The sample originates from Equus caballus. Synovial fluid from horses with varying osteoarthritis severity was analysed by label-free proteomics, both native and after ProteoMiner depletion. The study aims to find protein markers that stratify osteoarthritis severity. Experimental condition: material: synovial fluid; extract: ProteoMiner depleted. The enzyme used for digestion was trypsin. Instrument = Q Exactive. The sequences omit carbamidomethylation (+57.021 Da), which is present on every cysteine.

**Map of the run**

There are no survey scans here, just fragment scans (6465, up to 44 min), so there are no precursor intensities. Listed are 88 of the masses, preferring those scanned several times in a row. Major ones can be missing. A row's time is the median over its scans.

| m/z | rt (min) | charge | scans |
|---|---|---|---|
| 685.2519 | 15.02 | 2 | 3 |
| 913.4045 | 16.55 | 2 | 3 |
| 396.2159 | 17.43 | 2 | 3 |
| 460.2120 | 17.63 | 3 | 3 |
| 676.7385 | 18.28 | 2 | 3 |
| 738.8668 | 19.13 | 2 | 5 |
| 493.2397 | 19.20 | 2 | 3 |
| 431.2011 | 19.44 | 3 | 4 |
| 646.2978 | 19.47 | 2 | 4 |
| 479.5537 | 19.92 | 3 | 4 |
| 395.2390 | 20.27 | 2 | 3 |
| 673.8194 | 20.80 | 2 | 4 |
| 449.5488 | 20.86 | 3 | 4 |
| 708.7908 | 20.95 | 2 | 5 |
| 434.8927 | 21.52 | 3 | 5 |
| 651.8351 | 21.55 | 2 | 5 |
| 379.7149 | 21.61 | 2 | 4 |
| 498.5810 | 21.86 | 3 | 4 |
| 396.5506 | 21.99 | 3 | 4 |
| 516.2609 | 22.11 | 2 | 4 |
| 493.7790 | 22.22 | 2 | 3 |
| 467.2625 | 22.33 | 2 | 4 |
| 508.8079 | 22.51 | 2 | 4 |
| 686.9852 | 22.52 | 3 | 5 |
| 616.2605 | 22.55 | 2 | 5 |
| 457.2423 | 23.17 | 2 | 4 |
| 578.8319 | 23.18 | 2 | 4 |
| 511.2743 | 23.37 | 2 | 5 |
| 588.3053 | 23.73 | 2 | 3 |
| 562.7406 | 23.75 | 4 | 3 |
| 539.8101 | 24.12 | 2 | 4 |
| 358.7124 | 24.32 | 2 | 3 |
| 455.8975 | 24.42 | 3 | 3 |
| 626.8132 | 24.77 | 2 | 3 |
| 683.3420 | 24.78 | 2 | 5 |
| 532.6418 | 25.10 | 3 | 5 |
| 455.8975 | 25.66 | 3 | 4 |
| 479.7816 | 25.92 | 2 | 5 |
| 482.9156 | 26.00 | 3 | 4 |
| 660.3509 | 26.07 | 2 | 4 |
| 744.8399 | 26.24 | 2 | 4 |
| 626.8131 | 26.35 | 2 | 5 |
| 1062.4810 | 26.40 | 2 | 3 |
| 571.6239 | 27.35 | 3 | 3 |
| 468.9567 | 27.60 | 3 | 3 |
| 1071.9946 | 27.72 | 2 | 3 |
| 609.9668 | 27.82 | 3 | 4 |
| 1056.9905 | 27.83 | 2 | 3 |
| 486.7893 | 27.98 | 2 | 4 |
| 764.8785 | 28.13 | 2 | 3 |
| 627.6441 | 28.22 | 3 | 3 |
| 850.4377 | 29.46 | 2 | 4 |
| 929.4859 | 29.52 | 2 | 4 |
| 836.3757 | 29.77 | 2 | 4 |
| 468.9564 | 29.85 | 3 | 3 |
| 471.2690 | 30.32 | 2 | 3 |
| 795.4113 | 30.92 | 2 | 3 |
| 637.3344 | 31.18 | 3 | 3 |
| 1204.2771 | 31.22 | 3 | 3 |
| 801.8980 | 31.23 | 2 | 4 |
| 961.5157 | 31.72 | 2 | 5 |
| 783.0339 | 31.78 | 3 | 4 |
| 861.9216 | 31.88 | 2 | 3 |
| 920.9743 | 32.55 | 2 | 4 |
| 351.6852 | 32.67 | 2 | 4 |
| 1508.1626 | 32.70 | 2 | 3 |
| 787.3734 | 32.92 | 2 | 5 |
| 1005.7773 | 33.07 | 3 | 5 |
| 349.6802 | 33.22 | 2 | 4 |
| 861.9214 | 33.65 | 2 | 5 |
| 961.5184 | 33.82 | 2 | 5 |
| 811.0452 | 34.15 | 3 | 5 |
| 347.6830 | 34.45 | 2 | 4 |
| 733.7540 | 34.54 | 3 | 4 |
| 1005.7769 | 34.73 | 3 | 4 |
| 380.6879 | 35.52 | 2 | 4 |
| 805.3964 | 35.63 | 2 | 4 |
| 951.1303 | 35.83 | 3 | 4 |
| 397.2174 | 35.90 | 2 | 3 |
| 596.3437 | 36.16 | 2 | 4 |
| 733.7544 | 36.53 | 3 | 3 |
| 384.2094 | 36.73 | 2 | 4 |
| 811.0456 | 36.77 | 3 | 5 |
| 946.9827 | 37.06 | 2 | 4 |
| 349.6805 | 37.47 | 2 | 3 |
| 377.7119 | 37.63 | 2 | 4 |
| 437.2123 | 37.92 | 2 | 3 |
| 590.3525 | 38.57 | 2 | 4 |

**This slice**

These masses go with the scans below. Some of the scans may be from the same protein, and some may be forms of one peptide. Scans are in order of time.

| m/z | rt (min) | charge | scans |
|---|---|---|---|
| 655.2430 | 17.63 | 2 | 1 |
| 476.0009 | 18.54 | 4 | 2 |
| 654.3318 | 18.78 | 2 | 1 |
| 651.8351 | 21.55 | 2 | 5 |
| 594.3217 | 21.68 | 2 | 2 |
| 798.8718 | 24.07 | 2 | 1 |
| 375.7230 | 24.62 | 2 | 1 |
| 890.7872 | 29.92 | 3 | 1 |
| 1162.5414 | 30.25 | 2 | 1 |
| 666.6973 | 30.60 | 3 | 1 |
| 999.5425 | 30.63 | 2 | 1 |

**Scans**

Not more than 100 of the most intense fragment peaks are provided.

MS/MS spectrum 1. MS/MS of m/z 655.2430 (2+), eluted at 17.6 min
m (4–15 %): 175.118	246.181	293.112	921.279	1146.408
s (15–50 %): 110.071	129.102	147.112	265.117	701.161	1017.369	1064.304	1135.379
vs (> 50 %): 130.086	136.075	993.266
Peptide: YEGCCEGDAVK with a sodium ion in place of a proton (+21.982 Da); the site is not settled
Assignment confidence: very likely, 90%
Next best: nothing close
Fragment ions:
ion	m/z
y1	147.11
y2	246.18
y9	1017.37
y10	1146.41
b2	293.11
b8	993.27
b9	1064.30
y1-H2O	129.10
y1-NH3	130.09
a2	265.12
Y immonium	136.08

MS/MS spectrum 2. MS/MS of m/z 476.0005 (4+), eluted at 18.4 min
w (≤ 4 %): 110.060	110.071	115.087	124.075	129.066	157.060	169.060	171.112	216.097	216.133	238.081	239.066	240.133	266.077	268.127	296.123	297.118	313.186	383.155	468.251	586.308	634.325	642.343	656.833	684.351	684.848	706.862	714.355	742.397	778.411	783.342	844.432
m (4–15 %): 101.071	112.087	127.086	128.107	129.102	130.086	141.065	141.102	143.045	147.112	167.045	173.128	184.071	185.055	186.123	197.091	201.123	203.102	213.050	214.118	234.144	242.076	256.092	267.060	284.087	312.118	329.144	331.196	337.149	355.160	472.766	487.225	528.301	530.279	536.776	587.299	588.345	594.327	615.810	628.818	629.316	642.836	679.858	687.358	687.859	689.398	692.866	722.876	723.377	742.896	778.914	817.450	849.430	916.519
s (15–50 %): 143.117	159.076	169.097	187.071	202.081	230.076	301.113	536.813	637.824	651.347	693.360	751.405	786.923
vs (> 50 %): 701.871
Peptide: VNDAVTNDRVQTTRPSK
Assignment confidence: near certain, 99%
Next best: nothing close
Fragment ions:
ion	m/z
y1	147.11
y2	234.14
y3	331.20
y5	588.35
y6	689.40
y7	817.45
y8	916.52
y9++	536.81
y10++	594.33
y11++	651.35
y12++	701.87
y12+++	468.25
y13++	751.41
y14++	786.92
y15++	844.43
b2	214.12
b3	329.14
y1-H2O	129.10
y1-NH3	130.09
y2-H2O	216.13
y3-H2O	313.19
y9-NH3++	528.30
y11-H2O++	642.34
y11-NH3++	642.84
y12-H2O++	692.87
y12-NH3++	693.36
y13-H2O++	742.40
y13-NH3++	742.90
y14-NH3++	778.41
b2-NH3	197.09
b3-NH3	312.12
b4-NH3	383.16
a2	186.12
int. AV-CO	143.12
int. DA-CO	159.08
int. AV	171.11
int. VT-CO	173.13
int. DA	187.07
int. VT	201.12
int. ND-CO	202.08
int. TT	203.10
int. TN	216.10
int. ND	230.08
int. NDA	301.11
int. TNDR	487.23
Q immonium	101.07
R-NH3 immonium	112.09
y14-NH3++ iso1	778.91

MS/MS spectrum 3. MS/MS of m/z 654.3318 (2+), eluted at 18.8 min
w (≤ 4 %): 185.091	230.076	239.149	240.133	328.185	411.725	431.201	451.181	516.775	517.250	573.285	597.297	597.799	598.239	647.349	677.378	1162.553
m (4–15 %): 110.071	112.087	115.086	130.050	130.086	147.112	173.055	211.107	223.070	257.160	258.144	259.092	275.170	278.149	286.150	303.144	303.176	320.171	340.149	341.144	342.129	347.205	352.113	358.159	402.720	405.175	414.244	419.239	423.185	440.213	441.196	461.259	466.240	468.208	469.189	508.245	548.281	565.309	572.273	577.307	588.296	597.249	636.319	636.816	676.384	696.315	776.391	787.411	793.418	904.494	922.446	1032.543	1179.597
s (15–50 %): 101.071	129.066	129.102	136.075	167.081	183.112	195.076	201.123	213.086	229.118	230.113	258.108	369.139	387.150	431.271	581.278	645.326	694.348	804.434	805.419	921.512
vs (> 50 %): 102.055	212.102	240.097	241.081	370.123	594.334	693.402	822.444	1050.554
Peptide: QEEVEVYRQK
Assignment confidence: near certain, 99%
Next best: nothing close
Fragment ions:
ion	m/z
y1	147.11
y2	275.17
y3	431.27
y4	594.33
y5	693.40
y5++	347.21
y6	822.44
y6++	411.73
y7	921.51
y7++	461.26
y8	1050.55
y9	1179.60
b2	258.11
b3	387.15
b8++	517.25
b9++	581.28
y1-H2O	129.10
y1-NH3	130.09
y2-H2O	257.16
y2-NH3	258.14
y3-NH3	414.24
y4-NH3	577.31
y6-H2O	804.43
y6-NH3	805.42
y6-H2O++	402.72
y7-NH3	904.49
y8-H2O	1032.54
y8-H2O++	516.78
b2-H2O	240.10
b2-NH3	241.08
b3-H2O	369.14
b3-NH3	370.12
b4-H2O	468.21
b4-NH3	469.19
b5-H2O	597.25
b5-NH3	598.24
b6-H2O	696.32
b8-H2O++	508.25
b9-H2O++	572.27
a1	101.07
a2	230.11
precursor-H2O++	645.33
int. EV-CO	201.12
int. EV-H2O	211.11
int. EV	229.12
int. EE	259.09
int. YR	320.17
int. VEV	328.19
int. EEV-H2O	340.15
int. EEV	358.16
int. VYR	419.24
int. EVYR	548.28
E immonium	102.06
R-NH3 immonium	112.09
Y immonium	136.08

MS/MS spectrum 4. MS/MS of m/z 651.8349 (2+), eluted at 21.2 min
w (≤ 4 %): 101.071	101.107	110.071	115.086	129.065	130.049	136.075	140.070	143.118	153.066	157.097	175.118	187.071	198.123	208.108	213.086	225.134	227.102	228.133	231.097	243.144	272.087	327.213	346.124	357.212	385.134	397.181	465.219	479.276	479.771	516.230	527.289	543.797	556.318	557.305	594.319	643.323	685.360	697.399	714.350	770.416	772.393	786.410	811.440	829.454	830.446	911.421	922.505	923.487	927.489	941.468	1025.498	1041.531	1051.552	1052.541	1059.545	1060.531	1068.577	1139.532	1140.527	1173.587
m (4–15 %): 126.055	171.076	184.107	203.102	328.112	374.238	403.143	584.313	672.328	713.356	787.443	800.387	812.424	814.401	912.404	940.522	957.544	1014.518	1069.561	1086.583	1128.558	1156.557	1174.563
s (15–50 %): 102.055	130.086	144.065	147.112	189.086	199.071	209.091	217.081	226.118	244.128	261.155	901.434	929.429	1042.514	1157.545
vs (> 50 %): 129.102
Peptide: DTEGLRQELNK
Assignment confidence: near certain, 99%
Next best: nothing close
Fragment ions:
ion	m/z
y1	147.11
y2	261.16
y3	374.24
y6	787.44
y8	957.54
y8++	479.28
y9	1086.58
y9++	543.80
y10++	594.32
b2	217.08
b3	346.12
b4	403.14
b5	516.23
b6	672.33
b7	800.39
b8	929.43
b8++	465.22
b9	1042.51
b10	1156.56
y1-H2O	129.10
y1-NH3	130.09
y2-H2O	243.14
y2-NH3	244.13
y3-NH3	357.21
y6-NH3	770.42
y8-NH3	940.52
y9-H2O	1068.58
y9-NH3	1069.56
b2-H2O	199.07
b3-H2O	328.11
b4-H2O	385.13
b8-H2O	911.42
b8-NH3	912.40
b10-NH3	1139.53
a2	189.09
a7	772.39
a8	901.43
a9	1014.52
a10	1128.56
precursor-NH3++	643.32
int. EG	187.07
int. TE-CO	203.10
int. TE-H2O	213.09
int. LN	228.13
int. TE	231.10
int. GLR	327.21
int. LRQE	527.29
Q immonium	101.07
K immonium	101.11
E immonium	102.06
b10-NH3 iso1	1140.53

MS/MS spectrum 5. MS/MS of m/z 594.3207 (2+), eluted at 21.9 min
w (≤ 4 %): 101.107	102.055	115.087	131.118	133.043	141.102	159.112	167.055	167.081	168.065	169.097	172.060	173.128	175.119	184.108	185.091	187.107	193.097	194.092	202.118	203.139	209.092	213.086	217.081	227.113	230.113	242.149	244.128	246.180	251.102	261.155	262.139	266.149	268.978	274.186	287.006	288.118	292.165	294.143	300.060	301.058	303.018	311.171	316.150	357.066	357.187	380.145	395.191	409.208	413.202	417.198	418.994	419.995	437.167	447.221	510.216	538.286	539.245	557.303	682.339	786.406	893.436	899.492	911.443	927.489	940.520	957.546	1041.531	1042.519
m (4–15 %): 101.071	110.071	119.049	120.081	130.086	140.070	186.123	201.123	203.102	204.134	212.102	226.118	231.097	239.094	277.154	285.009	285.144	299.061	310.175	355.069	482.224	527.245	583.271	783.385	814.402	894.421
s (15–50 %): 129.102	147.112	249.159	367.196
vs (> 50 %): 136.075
Compared with scan 4, the neutral mass is about 115.03 Da lighter. Recurring here: scan 4's y1, y2 and y8. Shifted by that mass: that scan's b3 to 231.10 (b2 here), b4 to 288.12 (b3 here), b6 to 557.30 (b5 here), b8 to 814.40 (b7 here), b9 to 927.49 (b8 here).
Peptide: TEGLRQELNK
Assignment confidence: very likely, 85%
Next best: nothing close
Fragment ions:
ion	m/z
y1	147.11
y2	261.16
y8	957.55
b2	231.10
b3	288.12
b5	557.30
b7	814.40
b8	927.49
b9	1041.53
y1-H2O	129.10
y1-NH3	130.09
y2-NH3	244.13
y8-NH3	940.52
b2-H2O	213.09
a2	203.10
a7	786.41
a8	899.49
Q immonium	101.07
K immonium	101.11
E immonium	102.06

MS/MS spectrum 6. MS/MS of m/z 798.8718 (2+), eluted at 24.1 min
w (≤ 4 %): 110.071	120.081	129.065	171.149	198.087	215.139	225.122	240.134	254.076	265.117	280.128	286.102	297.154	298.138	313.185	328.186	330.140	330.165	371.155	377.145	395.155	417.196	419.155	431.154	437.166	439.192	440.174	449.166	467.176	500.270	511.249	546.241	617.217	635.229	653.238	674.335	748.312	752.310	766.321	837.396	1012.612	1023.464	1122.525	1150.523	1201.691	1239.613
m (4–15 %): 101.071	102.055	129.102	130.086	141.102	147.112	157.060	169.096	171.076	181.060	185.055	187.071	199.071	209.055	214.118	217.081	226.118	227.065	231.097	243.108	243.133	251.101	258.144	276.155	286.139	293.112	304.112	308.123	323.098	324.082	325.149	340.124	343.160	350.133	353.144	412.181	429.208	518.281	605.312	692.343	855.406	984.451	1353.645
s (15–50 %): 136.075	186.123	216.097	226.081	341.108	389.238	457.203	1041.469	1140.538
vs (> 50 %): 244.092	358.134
Peptide: NENVVGEYSSELEK
Assignment confidence: near certain, 99%
Next best: nothing close
Fragment ions:
ion	m/z
y1	147.11
y2	276.16
y3	389.24
y4	518.28
y5	605.31
y6	692.34
y7	855.41
y8	984.45
y9	1041.47
y10	1140.54
y11	1239.61
y12	1353.65
b2	244.09
b3	358.13
b4	457.20
y1-H2O	129.10
y1-NH3	130.09
y2-H2O	258.14
y4-H2O	500.27
y6-H2O	674.34
y7-H2O	837.40
y9-H2O	1023.46
y10-H2O	1122.53
b2-H2O	226.08
b2-NH3	227.07
b3-H2O	340.12
b3-NH3	341.11
b4-H2O	439.19
b4-NH3	440.17
a2	216.10
a3	330.14
a4	429.21
int. NV-CO	186.12
int. GE	187.07
int. SE-H2O	199.07
int. NV	214.12
int. EL-CO	215.14
int. SE	217.08
int. EL-H2O	225.12
int. EL	243.13
int. YS	251.10
int. EY-CO	265.12
int. SSE-H2O	286.10
int. VGE	286.14
int. EY	293.11
int. SSE	304.11
int. NVV	313.19
int. ENV-H2O	325.15
int. SEL	330.17
int. ENV	343.16
int. GEY	350.13
int. SSEL	417.20
int. GEYS	437.17
int. EYSS	467.18
E immonium	102.06
Y immonium	136.08

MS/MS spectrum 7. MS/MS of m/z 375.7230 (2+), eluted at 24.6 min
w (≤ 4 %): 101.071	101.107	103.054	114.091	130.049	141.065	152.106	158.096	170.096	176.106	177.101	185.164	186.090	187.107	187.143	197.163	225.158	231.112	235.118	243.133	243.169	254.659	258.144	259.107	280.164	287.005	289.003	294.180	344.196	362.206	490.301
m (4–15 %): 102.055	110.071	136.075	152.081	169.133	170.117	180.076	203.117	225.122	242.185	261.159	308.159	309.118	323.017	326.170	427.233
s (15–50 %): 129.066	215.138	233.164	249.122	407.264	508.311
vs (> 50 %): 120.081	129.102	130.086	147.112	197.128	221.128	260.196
Peptide: no peptide assigned

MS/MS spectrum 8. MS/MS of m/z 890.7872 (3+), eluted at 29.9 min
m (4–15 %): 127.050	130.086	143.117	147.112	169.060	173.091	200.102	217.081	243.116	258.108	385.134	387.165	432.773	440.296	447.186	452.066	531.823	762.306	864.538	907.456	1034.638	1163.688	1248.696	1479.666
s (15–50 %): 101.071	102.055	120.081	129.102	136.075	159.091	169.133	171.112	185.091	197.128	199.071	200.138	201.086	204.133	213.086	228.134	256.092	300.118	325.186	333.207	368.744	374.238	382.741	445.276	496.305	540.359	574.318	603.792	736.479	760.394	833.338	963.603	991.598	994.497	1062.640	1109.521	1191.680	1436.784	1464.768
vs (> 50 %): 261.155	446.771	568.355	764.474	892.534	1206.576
Peptide: VLRAQPVQVAEGSEPDSFWEALGGK
Assignment confidence: near certain, 99%
Next best: nothing close
Fragment ions:
ion	m/z
y1	147.11
y2	204.13
y3	261.16
y4	374.24
y5	445.28
y6	574.32
y7	760.39
y8	907.46
y9	994.50
y10	1109.52
y11	1206.58
y11++	603.79
y14	1479.67
b4	440.30
b5	568.36
b6++	333.21
b7	764.47
b7++	382.74
b8	892.53
b8++	446.77
b9	991.60
b9++	496.31
b10	1062.64
b10++	531.82
b11	1191.68
b12	1248.70
b14	1464.77
y1-H2O	129.10
y1-NH3	130.09
a5	540.36
a7	736.48
a8	864.54
a9	963.60
a10	1034.64
a11	1163.69
a14	1436.78
int. VA-CO	143.12
int. PV-CO	169.13
int. VA	171.11
int. AE-CO	173.09
int. PD-CO	185.09
int. PV	197.13
int. SE-H2O	199.07
int. AQ	200.10
int. VQ-CO	200.14
int. AE	201.09
int. PD	213.09
int. SE	217.08
int. VQ	228.13
int. AEG	258.11
int. PDS	300.12
int. QPV	325.19
int. WEA	387.17
int. PDSF	447.19
int. PDSFWE	762.31
Q immonium	101.07
E immonium	102.06
F immonium	120.08
W immonium	159.09

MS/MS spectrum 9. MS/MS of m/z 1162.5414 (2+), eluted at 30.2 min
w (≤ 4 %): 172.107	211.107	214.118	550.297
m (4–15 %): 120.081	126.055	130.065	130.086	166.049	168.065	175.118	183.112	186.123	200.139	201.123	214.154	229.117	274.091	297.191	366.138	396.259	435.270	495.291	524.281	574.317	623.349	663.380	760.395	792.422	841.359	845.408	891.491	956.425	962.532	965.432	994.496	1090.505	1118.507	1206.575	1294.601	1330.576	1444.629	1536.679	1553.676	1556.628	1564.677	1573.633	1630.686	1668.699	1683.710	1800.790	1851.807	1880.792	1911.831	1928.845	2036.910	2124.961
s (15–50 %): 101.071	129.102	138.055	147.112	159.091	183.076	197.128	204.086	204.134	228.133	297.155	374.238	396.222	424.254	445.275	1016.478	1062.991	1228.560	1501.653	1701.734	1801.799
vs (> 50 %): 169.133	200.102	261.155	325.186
Compared with scan 8, the neutral mass is about 346.27 Da lighter. The peaks in common include scan 8's y2, y3, y4, y5, y6, y7, y9 and y11. Moved by the same mass: that scan's b14 to 1118.51 (b11 here).
Peptide: AQPVQVAEGSEPDSFWEALGGK plus a sodium ion in place of a proton (+21.982 Da), site not determined
Assignment confidence: very likely, 90%
Next best: nothing close
Fragment ions:
ion	m/z
y1	147.11
y2	204.13
y3	261.16
y4	374.24
y5	445.28
y6	574.32
y7	760.40
y9	994.50
y11	1206.58
y13	1444.63
y14	1501.65
y15	1630.69
y16	1701.73
y17	1800.79
y18	1928.85
y20	2124.96
y20++	1062.99
b2	200.10
b3	297.16
b4	396.22
b5	524.28
b6	623.35
b11	1118.51
b13	1330.58
b15	1564.68
y1-H2O	129.10
y1-NH3	130.09
y2-H2O	186.12
y16-H2O	1683.71
y18-NH3	1911.83
y18-NH3++	956.43
b2-NH3	183.08
a2	172.11
a11	1090.51
a15	1536.68
int. PV-CO	169.13
int. PV	197.13
int. VQ-CO	200.14
int. VQ	228.13
int. QPV	325.19
int. PVQV	424.25
int. PVQVA	495.29
Q immonium	101.07
F immonium	120.08
W immonium	159.09
y17 iso1	1801.80

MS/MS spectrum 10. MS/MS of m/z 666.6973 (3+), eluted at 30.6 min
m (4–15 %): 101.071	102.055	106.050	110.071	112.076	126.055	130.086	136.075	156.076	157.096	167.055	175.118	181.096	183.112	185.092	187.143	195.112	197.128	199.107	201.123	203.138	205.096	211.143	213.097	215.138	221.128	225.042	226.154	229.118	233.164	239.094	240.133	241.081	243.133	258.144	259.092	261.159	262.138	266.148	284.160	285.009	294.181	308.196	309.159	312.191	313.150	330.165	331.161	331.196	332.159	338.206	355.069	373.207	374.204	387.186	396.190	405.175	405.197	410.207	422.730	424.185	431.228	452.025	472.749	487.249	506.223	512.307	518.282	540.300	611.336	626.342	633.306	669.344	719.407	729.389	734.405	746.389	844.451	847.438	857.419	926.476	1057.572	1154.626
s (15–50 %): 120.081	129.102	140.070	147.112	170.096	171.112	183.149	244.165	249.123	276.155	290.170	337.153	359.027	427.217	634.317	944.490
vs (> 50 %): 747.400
Peptide: KSDVGFLPPLPTLDLEEK
Assignment confidence: near certain, 99%
Next best: nothing close
Fragment ions:
ion	m/z
y1	147.11
y2	276.16
y3	405.20
y4	518.28
y5	633.31
y6	746.39
y7	847.44
y8	944.49
y8++	472.75
y9	1057.57
y10	1154.63
y11++	626.34
b3	331.16
b5	487.25
b6	634.32
b7	747.40
b7++	374.20
b8	844.45
b8++	422.73
y1-H2O	129.10
y1-NH3	130.09
y2-H2O	258.14
y3-H2O	387.19
b2-NH3	199.11
b3-H2O	313.15
b7-H2O	729.39
a7	719.41
int. LPT-H2O	294.18
int. LPP	308.20
int. LPT	312.19
int. TLD	330.17
int. PTLD	427.22
int. PTLDL	540.30
int. PTLDLE	669.34
E immonium	102.06
F immonium	120.08

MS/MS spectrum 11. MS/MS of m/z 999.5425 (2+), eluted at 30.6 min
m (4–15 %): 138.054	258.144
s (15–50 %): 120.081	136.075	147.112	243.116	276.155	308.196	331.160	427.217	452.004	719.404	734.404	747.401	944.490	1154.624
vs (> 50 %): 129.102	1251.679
The same neutral mass as scan 10, in a different charge state and at about the same time. Recurring here: that scan's b3, b7, y1, y2, y8 and y10.
Peptide: KSDVGFLPPLPTLDLEEK
Assignment confidence: very likely, 90%
Next best: nothing close
Fragment ions:
ion	m/z
y1	147.11
y2	276.16
y8	944.49
y10	1154.62
y11	1251.68
b3	331.16
b7	747.40
y1-H2O	129.10
y2-H2O	258.14
a7	719.40
int. LPP	308.20
int. PTLD	427.22
F immonium	120.08

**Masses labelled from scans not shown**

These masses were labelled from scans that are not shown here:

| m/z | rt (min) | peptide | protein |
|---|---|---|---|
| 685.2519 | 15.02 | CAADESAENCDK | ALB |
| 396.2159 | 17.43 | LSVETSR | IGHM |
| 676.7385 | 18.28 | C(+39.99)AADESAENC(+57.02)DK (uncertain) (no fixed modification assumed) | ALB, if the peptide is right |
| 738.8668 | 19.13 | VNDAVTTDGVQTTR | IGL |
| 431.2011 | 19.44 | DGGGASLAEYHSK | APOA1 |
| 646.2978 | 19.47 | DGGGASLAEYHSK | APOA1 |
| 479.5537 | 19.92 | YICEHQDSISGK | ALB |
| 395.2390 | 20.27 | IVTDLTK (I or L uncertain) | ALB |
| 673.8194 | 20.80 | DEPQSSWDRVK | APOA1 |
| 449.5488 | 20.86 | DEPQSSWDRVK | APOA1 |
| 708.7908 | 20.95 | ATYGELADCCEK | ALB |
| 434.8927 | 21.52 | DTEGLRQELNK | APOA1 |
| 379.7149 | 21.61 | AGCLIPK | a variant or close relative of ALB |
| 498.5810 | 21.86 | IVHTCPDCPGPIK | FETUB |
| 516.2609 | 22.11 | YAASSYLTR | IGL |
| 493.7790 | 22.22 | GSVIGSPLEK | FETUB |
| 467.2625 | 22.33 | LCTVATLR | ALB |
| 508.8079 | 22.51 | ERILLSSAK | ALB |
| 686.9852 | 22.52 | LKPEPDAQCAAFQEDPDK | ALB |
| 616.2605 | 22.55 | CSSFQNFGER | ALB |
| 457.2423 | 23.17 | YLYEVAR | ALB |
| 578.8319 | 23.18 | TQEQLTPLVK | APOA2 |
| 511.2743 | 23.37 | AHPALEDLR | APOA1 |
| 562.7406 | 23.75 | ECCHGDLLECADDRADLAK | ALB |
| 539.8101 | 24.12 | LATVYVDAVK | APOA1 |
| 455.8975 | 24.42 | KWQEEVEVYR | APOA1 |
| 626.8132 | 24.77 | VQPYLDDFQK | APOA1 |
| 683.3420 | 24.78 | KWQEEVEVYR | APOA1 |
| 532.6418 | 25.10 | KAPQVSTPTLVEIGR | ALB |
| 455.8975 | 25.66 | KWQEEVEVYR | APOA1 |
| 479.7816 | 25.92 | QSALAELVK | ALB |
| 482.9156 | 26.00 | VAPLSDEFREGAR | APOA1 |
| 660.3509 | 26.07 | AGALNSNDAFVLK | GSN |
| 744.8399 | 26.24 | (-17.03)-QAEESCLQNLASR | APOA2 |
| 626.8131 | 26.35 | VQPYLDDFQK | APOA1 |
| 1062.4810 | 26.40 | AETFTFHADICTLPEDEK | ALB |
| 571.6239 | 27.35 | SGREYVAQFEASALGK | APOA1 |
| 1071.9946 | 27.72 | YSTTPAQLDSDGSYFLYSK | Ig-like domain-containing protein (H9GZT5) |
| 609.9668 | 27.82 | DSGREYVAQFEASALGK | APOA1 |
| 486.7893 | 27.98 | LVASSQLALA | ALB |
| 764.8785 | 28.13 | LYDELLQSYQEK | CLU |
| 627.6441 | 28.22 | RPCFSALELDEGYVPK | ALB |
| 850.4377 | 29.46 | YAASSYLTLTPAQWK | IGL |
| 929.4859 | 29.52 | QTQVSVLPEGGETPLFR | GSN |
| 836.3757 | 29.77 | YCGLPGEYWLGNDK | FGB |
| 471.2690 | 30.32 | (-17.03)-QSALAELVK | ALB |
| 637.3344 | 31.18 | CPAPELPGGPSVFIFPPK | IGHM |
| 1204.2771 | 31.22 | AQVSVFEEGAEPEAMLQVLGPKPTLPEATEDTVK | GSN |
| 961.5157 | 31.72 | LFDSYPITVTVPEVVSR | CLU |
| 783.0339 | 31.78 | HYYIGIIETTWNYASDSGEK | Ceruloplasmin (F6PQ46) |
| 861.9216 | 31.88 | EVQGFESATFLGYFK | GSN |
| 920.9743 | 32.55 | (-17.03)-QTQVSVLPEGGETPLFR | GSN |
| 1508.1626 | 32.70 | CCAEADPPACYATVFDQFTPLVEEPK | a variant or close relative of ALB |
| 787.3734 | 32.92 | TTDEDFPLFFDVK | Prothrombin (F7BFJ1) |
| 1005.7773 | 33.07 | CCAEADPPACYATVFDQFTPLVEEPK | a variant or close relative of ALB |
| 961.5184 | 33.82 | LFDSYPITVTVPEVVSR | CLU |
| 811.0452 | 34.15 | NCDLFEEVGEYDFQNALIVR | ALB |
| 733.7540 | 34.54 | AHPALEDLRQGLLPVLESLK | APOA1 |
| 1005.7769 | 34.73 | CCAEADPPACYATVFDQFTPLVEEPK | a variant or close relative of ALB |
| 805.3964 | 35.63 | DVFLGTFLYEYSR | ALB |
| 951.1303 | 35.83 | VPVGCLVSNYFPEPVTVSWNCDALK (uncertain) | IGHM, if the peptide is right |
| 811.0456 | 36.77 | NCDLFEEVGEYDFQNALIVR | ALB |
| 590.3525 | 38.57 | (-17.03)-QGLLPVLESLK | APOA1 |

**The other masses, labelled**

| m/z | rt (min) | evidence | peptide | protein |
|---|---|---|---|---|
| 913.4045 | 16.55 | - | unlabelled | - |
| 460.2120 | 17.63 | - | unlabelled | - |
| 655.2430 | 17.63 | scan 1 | YEGCCEGDAVK with a sodium ion in place of a proton (+21.982 Da) (unlocalised) | AFM |
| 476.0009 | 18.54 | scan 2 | VNDAVTNDRVQTTRPSK | IGL |
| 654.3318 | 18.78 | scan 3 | QEEVEVYRQK | APOA1 |
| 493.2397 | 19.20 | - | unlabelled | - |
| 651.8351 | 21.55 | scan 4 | DTEGLRQELNK | APOA1 |
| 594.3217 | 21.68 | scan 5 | TEGLRQELNK | APOA1 |
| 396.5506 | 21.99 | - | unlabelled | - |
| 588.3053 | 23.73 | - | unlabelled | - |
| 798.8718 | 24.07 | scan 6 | NENVVGEYSSELEK | FGB |
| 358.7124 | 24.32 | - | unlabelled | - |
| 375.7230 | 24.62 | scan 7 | unlabelled | - |
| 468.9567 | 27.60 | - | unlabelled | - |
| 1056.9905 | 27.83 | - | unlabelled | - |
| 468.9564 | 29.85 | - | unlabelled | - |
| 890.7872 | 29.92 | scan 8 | VLRAQPVQVAEGSEPDSFWEALGGK | GSN |
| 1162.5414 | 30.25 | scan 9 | AQPVQVAEGSEPDSFWEALGGK with a sodium ion in place of a proton (+21.982 Da) (unlocalised) | GSN |
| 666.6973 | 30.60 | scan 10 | KSDVGFLPPLPTLDLEEK | AFM |
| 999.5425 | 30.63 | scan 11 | KSDVGFLPPLPTLDLEEK | AFM |
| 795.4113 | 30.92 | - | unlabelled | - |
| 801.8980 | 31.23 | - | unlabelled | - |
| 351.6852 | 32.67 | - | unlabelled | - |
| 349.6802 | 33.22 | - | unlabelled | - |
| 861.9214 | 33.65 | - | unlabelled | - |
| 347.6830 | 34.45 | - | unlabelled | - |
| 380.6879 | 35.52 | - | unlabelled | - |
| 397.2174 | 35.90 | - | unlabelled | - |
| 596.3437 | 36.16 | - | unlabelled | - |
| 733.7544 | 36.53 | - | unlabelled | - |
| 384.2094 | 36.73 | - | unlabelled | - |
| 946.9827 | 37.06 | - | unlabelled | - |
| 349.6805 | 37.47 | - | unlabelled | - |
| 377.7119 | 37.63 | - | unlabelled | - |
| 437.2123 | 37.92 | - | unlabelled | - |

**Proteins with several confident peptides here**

- Scans 1, 10 and 11: 2 peptides of Afamin (AFM, F7B3I5). These scans cover residues 130-147 and 266-276 of its 604 residues.
- Scans 3, 4 and 5: 3 peptides of Apolipoprotein A-I (APOA1, A0A9L0RR06). These scans cover residues 101-111 and 132-141 of its 251 residues.
- Scans 8 and 9: 2 peptides of Gelsolin (GSN, Q28372). These scans cover residues 573-597 of its 731 residues.